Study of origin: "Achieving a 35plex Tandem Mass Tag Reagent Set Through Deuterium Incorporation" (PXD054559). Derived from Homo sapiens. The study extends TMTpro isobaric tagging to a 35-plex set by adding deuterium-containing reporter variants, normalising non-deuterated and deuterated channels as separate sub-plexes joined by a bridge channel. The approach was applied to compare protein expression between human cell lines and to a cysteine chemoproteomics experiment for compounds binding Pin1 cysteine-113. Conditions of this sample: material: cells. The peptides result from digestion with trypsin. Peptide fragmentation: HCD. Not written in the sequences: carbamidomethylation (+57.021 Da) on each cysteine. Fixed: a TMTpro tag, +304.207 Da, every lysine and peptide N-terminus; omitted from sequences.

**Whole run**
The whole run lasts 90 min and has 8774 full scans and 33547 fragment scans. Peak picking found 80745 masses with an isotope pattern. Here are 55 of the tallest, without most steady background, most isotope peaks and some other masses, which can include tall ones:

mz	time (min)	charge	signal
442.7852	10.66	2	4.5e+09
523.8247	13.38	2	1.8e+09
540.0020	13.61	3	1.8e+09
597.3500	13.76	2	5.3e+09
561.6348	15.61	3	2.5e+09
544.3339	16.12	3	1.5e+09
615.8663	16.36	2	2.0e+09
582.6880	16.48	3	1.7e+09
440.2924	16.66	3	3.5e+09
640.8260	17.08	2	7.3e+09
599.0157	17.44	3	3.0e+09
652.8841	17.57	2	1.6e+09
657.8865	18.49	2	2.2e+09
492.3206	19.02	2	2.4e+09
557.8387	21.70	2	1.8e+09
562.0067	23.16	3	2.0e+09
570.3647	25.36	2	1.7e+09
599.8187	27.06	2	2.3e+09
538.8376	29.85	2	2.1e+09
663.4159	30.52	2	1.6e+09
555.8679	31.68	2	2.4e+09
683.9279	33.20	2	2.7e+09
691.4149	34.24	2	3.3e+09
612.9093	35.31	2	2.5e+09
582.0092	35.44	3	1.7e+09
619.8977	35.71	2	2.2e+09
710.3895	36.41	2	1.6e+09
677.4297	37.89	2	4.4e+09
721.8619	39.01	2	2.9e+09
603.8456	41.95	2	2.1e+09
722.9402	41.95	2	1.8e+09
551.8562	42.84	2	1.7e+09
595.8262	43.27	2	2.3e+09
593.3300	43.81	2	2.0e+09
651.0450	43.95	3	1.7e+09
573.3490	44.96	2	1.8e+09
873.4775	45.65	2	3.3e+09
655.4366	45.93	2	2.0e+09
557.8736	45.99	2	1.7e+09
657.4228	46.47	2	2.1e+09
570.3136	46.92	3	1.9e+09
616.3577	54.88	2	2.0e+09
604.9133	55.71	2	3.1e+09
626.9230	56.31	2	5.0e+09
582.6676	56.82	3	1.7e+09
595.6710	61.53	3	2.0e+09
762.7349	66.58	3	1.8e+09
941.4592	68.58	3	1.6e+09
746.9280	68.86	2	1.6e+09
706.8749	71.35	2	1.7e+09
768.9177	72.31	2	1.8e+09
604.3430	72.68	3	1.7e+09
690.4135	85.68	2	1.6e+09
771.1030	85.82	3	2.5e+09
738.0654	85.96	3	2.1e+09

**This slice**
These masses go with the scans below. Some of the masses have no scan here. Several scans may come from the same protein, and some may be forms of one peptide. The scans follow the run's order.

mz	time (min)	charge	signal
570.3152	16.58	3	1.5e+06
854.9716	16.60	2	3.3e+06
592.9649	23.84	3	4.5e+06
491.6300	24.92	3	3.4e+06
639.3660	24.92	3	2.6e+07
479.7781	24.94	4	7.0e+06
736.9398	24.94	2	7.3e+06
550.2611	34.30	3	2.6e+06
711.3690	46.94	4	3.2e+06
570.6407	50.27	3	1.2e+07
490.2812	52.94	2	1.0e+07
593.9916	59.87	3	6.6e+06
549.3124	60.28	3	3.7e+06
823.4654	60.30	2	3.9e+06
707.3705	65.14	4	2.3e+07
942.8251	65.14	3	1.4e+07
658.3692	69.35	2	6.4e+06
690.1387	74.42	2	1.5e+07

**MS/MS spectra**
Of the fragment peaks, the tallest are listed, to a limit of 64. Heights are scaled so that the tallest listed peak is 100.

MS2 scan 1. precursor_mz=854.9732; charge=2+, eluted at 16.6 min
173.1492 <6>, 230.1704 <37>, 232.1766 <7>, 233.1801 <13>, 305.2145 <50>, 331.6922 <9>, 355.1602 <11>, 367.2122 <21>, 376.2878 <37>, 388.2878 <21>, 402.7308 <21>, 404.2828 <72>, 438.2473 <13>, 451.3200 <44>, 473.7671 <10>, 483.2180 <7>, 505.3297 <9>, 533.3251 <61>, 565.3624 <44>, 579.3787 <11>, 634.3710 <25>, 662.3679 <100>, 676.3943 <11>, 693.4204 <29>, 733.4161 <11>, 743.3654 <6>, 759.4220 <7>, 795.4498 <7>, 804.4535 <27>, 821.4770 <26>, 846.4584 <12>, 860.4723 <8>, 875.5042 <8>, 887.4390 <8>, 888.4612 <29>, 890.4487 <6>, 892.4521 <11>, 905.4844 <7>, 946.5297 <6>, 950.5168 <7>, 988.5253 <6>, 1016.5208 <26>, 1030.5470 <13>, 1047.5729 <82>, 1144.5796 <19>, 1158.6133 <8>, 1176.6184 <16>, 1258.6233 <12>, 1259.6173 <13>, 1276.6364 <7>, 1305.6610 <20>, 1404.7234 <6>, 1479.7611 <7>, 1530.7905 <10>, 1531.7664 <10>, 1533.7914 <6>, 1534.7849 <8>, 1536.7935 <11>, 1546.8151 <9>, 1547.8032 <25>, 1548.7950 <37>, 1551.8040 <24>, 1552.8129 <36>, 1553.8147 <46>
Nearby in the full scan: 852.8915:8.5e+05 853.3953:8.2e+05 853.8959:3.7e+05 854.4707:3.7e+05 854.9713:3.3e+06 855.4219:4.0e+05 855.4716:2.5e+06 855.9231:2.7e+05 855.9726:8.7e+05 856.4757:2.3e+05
Peptide candidates:
1) VEEPEQQNK (99%)
Peaks accounted for: 305.2145 is tag ion; 355.1602 is internal PEQ; 376.2878 is a1; 402.7308 is y4-NH3^2+; 404.2828 is b1; 451.3200 is y1; 483.2180 is internal PEQQ; 505.3297 is a2; 533.3251 is b2; 565.3624 is y2; 634.3710 is a3; 662.3679 is b3; 676.3943 is y3-NH3; 693.4204 is y3; 759.4220 is b4; 804.4535 is y4-NH3; 821.4770 is y4; 846.4584 is parent-NH3^2+; 860.4723 is a5; 888.4612 is b5; 950.5168 is y5; 988.5253 is a6; 1016.5208 is b6; 1030.5470 is y6-NH3; 1047.5729 is y6; 1144.5796 is b7; 1158.6133 is y7-H2O; 1176.6184 is y7; 1258.6233 is b8; 1259.6173 is b8 M+1; 1305.6610 is y8

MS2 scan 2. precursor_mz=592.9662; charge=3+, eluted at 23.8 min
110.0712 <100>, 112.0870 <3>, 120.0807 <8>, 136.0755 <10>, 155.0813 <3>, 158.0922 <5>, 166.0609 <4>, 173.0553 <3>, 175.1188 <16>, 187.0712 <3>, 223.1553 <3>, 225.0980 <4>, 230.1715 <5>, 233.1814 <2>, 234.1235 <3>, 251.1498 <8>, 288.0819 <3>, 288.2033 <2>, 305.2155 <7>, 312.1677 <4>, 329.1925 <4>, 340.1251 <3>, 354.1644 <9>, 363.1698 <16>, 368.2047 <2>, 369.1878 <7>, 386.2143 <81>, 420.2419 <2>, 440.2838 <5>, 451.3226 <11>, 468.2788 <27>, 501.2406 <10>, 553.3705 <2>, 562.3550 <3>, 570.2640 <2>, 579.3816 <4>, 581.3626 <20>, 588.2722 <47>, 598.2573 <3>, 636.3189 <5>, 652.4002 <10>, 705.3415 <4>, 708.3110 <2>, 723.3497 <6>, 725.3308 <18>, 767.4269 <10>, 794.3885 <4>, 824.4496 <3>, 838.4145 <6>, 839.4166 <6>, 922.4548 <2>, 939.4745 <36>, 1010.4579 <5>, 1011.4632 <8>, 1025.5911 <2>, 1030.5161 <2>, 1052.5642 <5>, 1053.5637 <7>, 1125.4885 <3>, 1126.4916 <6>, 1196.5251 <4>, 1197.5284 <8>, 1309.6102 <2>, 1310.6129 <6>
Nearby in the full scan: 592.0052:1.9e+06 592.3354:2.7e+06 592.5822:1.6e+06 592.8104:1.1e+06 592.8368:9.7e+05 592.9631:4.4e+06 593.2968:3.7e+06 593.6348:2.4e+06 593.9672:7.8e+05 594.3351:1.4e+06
Peptide candidates:
1) YLADGDLHSDGPGR (99%)
Peaks accounted for: 110.0712 is H immonium; 112.0870 is R-NH3 immonium; 136.0755 is Y immonium; 155.0813 is internal GP; 158.0922 is y1-NH3; 173.0553 is internal DG; 175.1188 is y1; 187.0712 is internal AD; 223.1553 is internal LH-CO; 225.0980 is internal HS; 251.1498 is internal LH; 288.0819 is internal DGD; 305.2155 is tag ion; 312.1677 is y3-NH3; 329.1925 is y3; 340.1251 is internal HSD; 354.1644 is y7-H2O^2+; 363.1698 is y7^2+; 368.2047 is y4-H2O; 369.1878 is y4-NH3; 386.2143 is y4; 440.2838 is a1; 468.2788 is b1; 501.2406 is y5; 553.3705 is a2; 570.2640 is y6-H2O; 581.3626 is b2; 588.2722 is y6; 652.4002 is b3; 708.3110 is y7-NH3; 725.3308 is y7; 767.4269 is b4; 824.4496 is b5; 838.4145 is y8; 839.4166 is y8 M+1; 939.4745 is b6; 1010.4579 is y10; 1052.5642 is b7; 1125.4885 is y11; 1196.5251 is y12; 1309.6102 is y13

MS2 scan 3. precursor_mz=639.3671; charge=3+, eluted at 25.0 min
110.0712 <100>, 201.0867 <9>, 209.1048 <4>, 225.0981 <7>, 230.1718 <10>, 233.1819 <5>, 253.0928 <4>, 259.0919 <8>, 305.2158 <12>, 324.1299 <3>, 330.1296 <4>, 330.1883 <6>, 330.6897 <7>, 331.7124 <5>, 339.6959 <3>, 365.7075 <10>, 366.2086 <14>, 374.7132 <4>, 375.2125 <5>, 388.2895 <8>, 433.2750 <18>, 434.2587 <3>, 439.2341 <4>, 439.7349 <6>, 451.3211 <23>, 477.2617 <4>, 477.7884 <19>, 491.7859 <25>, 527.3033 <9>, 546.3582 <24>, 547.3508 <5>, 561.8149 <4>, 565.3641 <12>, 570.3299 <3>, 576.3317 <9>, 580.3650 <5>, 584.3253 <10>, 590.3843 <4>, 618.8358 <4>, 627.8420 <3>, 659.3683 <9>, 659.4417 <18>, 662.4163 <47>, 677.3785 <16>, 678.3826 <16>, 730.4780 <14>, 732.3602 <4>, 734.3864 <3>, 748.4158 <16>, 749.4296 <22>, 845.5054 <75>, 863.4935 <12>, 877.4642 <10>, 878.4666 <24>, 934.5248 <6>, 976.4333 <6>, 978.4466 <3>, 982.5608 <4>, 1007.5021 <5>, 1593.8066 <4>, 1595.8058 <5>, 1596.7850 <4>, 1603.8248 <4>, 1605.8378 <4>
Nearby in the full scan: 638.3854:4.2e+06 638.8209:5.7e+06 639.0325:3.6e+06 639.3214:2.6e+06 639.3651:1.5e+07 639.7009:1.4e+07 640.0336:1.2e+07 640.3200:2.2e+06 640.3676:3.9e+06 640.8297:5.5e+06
Peptide candidates:
1) QLLADHANSPNK (99%)
Peaks accounted for: 110.0712 is H immonium; 209.1048 is internal HA; 225.0981 is internal DH-CO; 253.0928 is internal DH; 305.2158 is tag ion; 324.1299 is internal ADH; 331.7124 is y3^2+; 433.2750 is b1; 451.3211 is y1; 491.7859 is b6^2+; 527.3033 is b7^2+; 546.3582 is b2; 547.3508 is y2-H2O; 565.3641 is y2; 584.3253 is b8^2+; 618.8358 is b9-H2O^2+; 627.8420 is b9^2+; 659.4417 is b3; 662.4163 is y3; 730.4780 is b4; 845.5054 is b5; 863.4935 is y5; 934.5248 is y6; 982.5608 is b6

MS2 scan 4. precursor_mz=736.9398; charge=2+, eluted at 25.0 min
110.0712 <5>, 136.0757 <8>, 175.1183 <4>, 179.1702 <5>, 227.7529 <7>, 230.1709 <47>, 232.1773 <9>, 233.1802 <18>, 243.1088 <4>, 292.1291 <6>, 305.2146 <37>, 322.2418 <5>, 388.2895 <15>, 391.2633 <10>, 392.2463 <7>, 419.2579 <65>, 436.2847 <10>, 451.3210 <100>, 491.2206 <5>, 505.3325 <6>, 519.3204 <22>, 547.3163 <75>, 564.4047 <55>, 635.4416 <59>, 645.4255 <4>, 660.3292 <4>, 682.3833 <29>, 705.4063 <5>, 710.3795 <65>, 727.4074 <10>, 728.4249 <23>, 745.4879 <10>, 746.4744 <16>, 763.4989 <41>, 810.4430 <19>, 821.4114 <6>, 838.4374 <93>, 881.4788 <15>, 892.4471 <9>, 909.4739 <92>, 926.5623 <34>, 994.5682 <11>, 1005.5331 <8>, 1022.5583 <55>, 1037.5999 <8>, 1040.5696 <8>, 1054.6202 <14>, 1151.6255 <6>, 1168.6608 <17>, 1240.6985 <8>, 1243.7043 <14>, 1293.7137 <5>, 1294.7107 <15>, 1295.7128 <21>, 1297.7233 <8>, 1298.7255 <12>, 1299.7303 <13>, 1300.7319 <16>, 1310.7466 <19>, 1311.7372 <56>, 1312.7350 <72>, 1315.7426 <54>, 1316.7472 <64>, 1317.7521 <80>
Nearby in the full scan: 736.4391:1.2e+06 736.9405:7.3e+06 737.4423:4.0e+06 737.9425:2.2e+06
Peptide candidates:
1) NQYQALK (99%)
Peaks accounted for: 136.0757 is Y immonium; 292.1291 is internal QY; 305.2146 is tag ion; 391.2633 is a1; 419.2579 is b1; 451.3210 is y1; 519.3204 is a2; 547.3163 is b2; 564.4047 is y2; 635.4416 is y3; 682.3833 is a3; 710.3795 is b3; 728.4249 is parent-NH3^2+; 745.4879 is y4-H2O; 746.4744 is y4-NH3; 763.4989 is y4; 810.4430 is a4; 821.4114 is b4-NH3; 838.4374 is b4; 881.4788 is a5; 892.4471 is b5-NH3; 909.4739 is b5; 926.5623 is y5; 994.5682 is a6; 1005.5331 is b6-NH3; 1022.5583 is b6; 1037.5999 is y6-NH3; 1054.6202 is y6

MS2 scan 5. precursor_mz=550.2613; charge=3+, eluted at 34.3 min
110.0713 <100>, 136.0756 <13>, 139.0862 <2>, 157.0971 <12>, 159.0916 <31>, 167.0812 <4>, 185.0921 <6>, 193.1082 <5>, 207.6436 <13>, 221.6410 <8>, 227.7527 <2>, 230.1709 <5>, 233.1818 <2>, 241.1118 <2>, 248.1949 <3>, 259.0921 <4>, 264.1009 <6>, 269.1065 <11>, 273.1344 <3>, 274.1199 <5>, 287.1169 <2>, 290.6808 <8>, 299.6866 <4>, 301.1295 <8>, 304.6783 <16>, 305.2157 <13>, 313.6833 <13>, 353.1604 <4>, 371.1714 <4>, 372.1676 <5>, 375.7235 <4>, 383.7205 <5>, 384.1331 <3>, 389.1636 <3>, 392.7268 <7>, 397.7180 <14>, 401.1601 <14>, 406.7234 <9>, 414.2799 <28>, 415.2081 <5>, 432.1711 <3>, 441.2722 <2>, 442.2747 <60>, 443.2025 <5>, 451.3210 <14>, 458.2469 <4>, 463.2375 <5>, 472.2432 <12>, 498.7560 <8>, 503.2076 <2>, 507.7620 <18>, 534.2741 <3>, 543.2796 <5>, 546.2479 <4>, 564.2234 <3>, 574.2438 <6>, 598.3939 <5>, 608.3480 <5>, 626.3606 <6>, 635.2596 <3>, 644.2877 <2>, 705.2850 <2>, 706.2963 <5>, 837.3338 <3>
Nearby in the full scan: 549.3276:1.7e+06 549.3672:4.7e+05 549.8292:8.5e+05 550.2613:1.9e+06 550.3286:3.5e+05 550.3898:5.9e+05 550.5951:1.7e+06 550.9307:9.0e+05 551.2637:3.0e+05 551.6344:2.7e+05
Peptide candidates:
1) HPSWMAAYHMN (99%)
Peaks accounted for: 110.0713 is H immonium; 136.0756 is Y immonium; 157.0971 is internal PS-CO; 159.0916 is W immonium; 167.0812 is internal PS-H2O; 185.0921 is internal PS; 221.6410 is b1^2+; 241.1118 is internal HM-CO; 264.1009 is y2; 269.1065 is internal HM; 273.1344 is internal YH-CO; 274.1199 is internal SW; 301.1295 is internal YH; 304.6783 is b3-H2O^2+; 305.2157 is tag ion; 313.6833 is b3^2+; 353.1604 is internal PSW-H2O; 371.1714 is internal PSW; 372.1676 is internal AYH; 384.1331 is y3-NH3; 389.1636 is internal WMA; 397.7180 is b4-H2O^2+; 401.1601 is y3; 406.7234 is b4^2+; 414.2799 is a1; 432.1711 is internal YHM; 442.2747 is b1; 443.2025 is internal AAYH; 463.2375 is b5-H2O^2+; 472.2432 is b5^2+; 498.7560 is b6-H2O^2+; 503.2076 is internal AYHM; 507.7620 is b6^2+; 534.2741 is b7-H2O^2+; 543.2796 is b7^2+; 564.2234 is y4; 608.3480 is b3-H2O; 626.3606 is b3; 635.2596 is y5; 644.2877 is internal PSWMAA; 706.2963 is y6; 837.3338 is y7

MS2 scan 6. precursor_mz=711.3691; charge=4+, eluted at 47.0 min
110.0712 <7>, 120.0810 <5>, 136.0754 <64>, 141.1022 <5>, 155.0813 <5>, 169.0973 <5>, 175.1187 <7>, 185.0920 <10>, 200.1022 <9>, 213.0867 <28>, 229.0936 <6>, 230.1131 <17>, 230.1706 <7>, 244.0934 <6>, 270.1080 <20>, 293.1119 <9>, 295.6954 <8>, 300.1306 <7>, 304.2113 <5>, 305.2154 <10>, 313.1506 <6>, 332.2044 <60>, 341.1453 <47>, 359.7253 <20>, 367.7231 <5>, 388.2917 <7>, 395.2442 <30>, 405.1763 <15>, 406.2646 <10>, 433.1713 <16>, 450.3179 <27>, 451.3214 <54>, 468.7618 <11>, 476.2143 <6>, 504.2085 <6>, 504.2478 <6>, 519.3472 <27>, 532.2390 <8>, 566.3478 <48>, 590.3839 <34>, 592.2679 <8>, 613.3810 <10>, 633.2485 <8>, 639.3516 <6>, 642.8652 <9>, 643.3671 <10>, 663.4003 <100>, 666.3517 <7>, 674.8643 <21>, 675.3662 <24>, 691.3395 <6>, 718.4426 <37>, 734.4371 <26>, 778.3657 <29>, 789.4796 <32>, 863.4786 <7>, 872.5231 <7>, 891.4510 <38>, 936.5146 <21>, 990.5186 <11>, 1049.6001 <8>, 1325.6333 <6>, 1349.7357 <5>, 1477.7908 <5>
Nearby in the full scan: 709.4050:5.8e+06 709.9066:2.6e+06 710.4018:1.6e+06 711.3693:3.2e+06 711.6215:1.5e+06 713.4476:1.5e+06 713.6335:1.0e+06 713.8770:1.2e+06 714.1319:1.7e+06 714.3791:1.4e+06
Peptide candidates:
1) TLAQAM(ox)LNNAQPDQYEAPDK (99%)
Peaks accounted for: 136.0754 is Y immonium; 141.1022 is internal AP-CO; 169.0973 is internal AP; 185.0920 is internal PD-CO; 200.1022 is internal AQ; 213.0867 is internal PD; 229.0936 is internal NN; 244.0934 is internal DQ; 293.1119 is internal YE; 300.1306 is internal NNA; 305.2154 is tag ion; 332.2044 is y3^2+; 341.1453 is internal QPD; 367.7231 is y4^2+; 406.2646 is b1; 451.3214 is y1; 504.2085 is internal PDQY; 519.3472 is b2; 566.3478 is y2; 590.3839 is b3; 633.2485 is internal PDQYE; 663.4003 is y3; 718.4426 is b4; 734.4371 is y4; 789.4796 is b5; 863.4786 is y5; 872.5231 is b6-CH4SO; 936.5146 is b6; 1049.6001 is b7

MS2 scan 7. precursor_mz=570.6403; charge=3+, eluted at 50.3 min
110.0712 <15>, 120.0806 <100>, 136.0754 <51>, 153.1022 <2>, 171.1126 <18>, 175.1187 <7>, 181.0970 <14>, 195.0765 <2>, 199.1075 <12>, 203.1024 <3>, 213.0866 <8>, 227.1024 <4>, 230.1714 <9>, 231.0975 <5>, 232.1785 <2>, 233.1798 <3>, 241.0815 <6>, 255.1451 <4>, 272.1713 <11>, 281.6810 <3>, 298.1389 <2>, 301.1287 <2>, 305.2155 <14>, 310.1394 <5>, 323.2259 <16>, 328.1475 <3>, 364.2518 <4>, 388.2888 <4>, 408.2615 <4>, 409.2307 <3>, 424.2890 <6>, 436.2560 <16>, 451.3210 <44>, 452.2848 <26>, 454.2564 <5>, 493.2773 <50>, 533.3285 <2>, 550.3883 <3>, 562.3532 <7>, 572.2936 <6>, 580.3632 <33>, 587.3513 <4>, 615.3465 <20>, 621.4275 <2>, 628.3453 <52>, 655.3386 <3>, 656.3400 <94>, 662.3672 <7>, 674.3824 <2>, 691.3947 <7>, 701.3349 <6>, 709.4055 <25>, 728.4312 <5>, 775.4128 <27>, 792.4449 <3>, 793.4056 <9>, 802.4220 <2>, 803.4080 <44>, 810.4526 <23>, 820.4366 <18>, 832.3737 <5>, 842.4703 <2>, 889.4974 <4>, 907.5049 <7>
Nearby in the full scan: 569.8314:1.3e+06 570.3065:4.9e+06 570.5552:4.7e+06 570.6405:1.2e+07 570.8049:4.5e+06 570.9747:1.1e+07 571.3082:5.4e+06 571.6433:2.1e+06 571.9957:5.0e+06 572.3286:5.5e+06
Peptide candidates:
1) MGYFPTEEK (99%)
Peaks accounted for: 120.0806 is F immonium; 136.0754 is Y immonium; 171.1126 is internal PT-CO; 181.0970 is internal PT-H2O; 199.1075 is internal PT; 203.1024 is internal TE-CO; 213.0866 is internal TE-H2O; 231.0975 is internal TE; 281.6810 is y2-H2O^2+; 305.2155 is tag ion; 310.1394 is internal PTE-H2O; 328.1475 is internal PTE; 408.2615 is a1; 436.2560 is b1; 451.3210 is y1; 454.2564 is y5^2+; 493.2773 is b2; 562.3532 is y2-H2O; 580.3632 is y2; 628.3453 is a3; 656.3400 is b3; 691.3947 is y3-H2O; 709.4055 is y3; 775.4128 is a4; 792.4449 is y4-H2O; 803.4080 is b4; 810.4526 is y4; 889.4974 is y5-H2O; 907.5049 is y5

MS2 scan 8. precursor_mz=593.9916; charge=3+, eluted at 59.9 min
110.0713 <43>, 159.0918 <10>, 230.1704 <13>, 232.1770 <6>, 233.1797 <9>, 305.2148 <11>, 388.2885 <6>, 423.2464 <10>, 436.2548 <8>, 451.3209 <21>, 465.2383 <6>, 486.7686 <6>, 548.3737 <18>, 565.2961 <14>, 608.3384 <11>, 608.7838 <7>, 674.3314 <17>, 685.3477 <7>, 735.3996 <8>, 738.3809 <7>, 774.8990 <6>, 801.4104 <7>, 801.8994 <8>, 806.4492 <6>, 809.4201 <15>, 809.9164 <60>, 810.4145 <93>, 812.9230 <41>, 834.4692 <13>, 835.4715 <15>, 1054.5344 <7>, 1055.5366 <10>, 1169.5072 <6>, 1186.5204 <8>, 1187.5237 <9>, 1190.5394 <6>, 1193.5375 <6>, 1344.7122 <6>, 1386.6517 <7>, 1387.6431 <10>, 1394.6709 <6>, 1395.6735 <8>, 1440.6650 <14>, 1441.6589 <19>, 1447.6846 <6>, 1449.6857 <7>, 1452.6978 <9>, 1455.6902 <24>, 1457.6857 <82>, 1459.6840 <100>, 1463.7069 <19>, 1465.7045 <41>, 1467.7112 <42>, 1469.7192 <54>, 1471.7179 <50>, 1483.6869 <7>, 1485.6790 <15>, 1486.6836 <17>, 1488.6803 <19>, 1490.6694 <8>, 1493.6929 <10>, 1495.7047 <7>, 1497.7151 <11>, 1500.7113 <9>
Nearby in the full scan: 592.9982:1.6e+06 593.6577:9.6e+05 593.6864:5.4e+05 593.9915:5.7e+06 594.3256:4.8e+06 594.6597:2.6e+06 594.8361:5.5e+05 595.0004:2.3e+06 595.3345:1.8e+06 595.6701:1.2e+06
Peptide candidates:
1) MELQEMQLK and a sodium ion in place of a proton (+21.982 Da), position not fixed by the fragments (15%)
2) MEIQEMQLK and a sodium ion in place of a proton (+21.982 Da), position not fixed by the fragments (15%)
Fragments explained for the leading candidate: 305.2148 is tag ion; 436.2548 is b1; 451.3209 is y1; 565.2961 is b2; 608.3384 is y7^2+; 1344.7122 is y8

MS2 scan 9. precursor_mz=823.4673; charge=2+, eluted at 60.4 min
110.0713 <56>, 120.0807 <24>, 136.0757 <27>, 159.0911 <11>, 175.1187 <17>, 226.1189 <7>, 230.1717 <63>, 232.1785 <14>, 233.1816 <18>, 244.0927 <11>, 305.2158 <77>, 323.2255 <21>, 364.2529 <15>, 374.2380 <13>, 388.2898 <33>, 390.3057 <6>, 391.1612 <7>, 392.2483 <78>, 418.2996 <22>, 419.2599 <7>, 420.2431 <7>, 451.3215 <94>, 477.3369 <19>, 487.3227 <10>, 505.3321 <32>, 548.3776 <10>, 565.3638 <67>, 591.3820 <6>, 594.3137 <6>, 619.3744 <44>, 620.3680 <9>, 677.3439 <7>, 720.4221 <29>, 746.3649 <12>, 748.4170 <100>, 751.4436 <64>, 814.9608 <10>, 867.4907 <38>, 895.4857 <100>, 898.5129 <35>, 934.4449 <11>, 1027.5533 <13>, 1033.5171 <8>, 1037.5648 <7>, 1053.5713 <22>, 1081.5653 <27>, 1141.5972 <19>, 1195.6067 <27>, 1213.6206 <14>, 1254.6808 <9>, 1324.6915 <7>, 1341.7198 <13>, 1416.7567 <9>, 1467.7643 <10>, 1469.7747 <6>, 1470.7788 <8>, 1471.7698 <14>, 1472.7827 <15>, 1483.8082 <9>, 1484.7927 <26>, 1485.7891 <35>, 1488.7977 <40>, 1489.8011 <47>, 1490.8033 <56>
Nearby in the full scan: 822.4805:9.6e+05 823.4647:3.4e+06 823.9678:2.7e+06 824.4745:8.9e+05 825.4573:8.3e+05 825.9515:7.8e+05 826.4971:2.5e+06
Peptide candidates:
1) SINEFWNK (99%)
Peaks accounted for: 120.0807 is F immonium; 159.0911 is W immonium; 244.0927 is internal NE; 305.2158 is tag ion; 364.2529 is a1; 391.1612 is internal NEF; 392.2483 is b1; 451.3215 is y1; 477.3369 is a2; 487.3227 is b2-H2O; 505.3321 is b2; 565.3638 is y2; 591.3820 is a3; 619.3744 is b3; 720.4221 is a4; 748.4170 is b4; 751.4436 is y3; 867.4907 is a5; 895.4857 is b5; 898.5129 is y4; 1027.5533 is y5; 1053.5713 is a6; 1081.5653 is b6; 1141.5972 is y6; 1195.6067 is b7; 1254.6808 is y7

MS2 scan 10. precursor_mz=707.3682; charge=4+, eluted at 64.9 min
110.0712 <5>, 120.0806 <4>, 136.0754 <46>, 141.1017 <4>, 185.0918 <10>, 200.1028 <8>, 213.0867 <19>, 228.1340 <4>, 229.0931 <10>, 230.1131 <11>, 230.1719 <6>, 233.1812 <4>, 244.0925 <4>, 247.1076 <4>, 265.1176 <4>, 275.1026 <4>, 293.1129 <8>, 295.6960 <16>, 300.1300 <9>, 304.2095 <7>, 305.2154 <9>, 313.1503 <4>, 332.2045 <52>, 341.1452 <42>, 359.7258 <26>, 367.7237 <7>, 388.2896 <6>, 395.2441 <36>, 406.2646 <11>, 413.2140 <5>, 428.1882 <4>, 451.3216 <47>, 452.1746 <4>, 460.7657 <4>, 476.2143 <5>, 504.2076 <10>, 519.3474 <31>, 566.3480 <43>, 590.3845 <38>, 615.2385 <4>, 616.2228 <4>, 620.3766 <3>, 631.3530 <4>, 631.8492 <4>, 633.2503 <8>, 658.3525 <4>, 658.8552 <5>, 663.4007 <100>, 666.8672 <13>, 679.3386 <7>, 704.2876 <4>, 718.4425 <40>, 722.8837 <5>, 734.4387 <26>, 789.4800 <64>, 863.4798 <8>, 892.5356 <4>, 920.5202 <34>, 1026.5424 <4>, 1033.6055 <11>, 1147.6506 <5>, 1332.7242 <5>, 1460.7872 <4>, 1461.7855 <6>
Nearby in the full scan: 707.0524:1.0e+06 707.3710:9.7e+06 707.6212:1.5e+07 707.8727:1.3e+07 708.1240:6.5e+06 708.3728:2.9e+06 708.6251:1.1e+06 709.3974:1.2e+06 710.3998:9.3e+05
Against scan 6, the neutral mass is about 16.00 Da lighter. Recurring here: that scan's b5, y1, y2, y3, y3^2+, y4, y4^2+ and y5. Shifted by that mass: scan 6's b6 to 920.5202, b7 to 1033.6055.
Peptide candidates:
1) TLAQAMLNNAQPDQYEAPDK (99%)
Peaks accounted for: 136.0754 is Y immonium; 185.0918 is internal PD-CO; 200.1028 is internal AQ; 213.0867 is internal PD; 228.1340 is internal LN; 229.0931 is internal NN; 244.0925 is internal DQ; 265.1176 is internal YE-CO; 275.1026 is internal YE-H2O; 293.1129 is internal YE; 300.1300 is internal NNA; 305.2154 is tag ion; 332.2045 is y3^2+; 341.1452 is internal QPD; 367.7237 is y4^2+; 406.2646 is b1; 413.2140 is internal LNNA; 428.1882 is internal NNAQ; 451.3216 is y1; 504.2076 is internal PDQY; 519.3474 is b2; 566.3480 is y2; 590.3845 is b3; 633.2503 is internal PDQYE; 663.4007 is y3; 704.2876 is internal PDQYEA; 718.4425 is b4; 734.4387 is y4; 789.4800 is b5; 863.4798 is y5; 920.5202 is b6; 1026.5424 is y6; 1033.6055 is b7; 1147.6506 is b8; 1332.7242 is b10; 1460.7872 is b11; 1461.7855 is b11 M+1

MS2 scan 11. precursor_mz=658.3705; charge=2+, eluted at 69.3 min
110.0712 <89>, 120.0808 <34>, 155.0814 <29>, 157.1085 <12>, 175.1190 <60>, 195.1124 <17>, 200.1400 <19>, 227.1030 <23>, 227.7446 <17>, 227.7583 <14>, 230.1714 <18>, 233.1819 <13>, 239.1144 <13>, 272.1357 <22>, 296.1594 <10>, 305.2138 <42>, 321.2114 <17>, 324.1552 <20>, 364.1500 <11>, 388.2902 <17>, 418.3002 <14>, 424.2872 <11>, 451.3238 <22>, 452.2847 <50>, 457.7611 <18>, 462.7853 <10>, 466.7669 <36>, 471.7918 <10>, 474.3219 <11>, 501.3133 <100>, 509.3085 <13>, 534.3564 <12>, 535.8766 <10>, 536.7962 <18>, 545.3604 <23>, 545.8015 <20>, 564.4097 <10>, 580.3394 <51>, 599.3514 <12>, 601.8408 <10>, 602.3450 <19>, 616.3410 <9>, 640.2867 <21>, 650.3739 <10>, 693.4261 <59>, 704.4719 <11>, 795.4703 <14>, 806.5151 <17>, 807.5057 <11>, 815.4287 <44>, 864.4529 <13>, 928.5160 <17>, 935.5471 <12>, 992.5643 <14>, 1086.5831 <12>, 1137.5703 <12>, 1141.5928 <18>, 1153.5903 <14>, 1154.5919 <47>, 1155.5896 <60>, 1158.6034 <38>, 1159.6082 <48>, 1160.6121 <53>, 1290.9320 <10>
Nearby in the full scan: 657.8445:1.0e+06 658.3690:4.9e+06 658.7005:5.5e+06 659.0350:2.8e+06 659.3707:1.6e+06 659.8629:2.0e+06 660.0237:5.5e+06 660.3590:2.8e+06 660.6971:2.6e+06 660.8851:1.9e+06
Peptide candidates:
1) FFTDLVNR (98%)
Peaks accounted for: 120.0808 is F immonium; 157.1085 is y1-H2O; 175.1190 is y1; 272.1357 is y2-NH3; 305.2138 is tag ion; 364.1500 is internal FTD; 424.2872 is a1; 452.2847 is b1; 501.3133 is y4; 599.3514 is b2; 616.3410 is y5; 815.4287 is b4; 864.4529 is y7; 928.5160 is b5

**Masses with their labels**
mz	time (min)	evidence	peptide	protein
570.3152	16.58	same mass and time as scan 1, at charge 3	VEEPEQQNK	CLSPN
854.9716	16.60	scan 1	VEEPEQQNK	CLSPN
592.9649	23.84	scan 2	YLADGDLHSDGPGR	CLSPN
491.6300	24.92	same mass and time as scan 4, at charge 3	NQYQALK	CLSPN
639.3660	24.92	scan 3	QLLADHANSPNK	HADHA
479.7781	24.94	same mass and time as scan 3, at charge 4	QLLADHANSPNK	HADHA
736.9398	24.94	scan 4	NQYQALK	CLSPN
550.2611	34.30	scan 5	HPSWMAAYHMN	DDX20
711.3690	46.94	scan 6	TLAQAM(ox)LNNAQPDQYEAPDK	TNPO1
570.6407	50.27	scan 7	MGYFPTEEK	CLSPN
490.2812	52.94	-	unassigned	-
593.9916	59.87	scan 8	MELQEMQLK with a sodium ion in place of a proton (+21.982 Da); the site is not settled (only a guess)	TPM4 (or a close relative), if the peptide is right
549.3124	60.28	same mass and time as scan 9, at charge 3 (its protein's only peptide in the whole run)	SINEFWNK	SPC25 (rests on one peptide)
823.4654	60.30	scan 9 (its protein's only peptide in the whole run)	SINEFWNK	SPC25 (rests on one peptide)
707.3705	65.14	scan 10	TLAQAMLNNAQPDQYEAPDK	TNPO1
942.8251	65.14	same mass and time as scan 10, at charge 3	TLAQAMLNNAQPDQYEAPDK	TNPO1
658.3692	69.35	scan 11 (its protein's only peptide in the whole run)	FFTDLVNR	ZFC3H1 (rests on one peptide)
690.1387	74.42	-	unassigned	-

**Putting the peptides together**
- Scans 1, 2, 4 and 7: 4 peptides of Claspin (CLSPN, Q9HAW4). These scans cover residues 471-479, 735-743, 885-891 and 1121-1134 of its 1339 residues.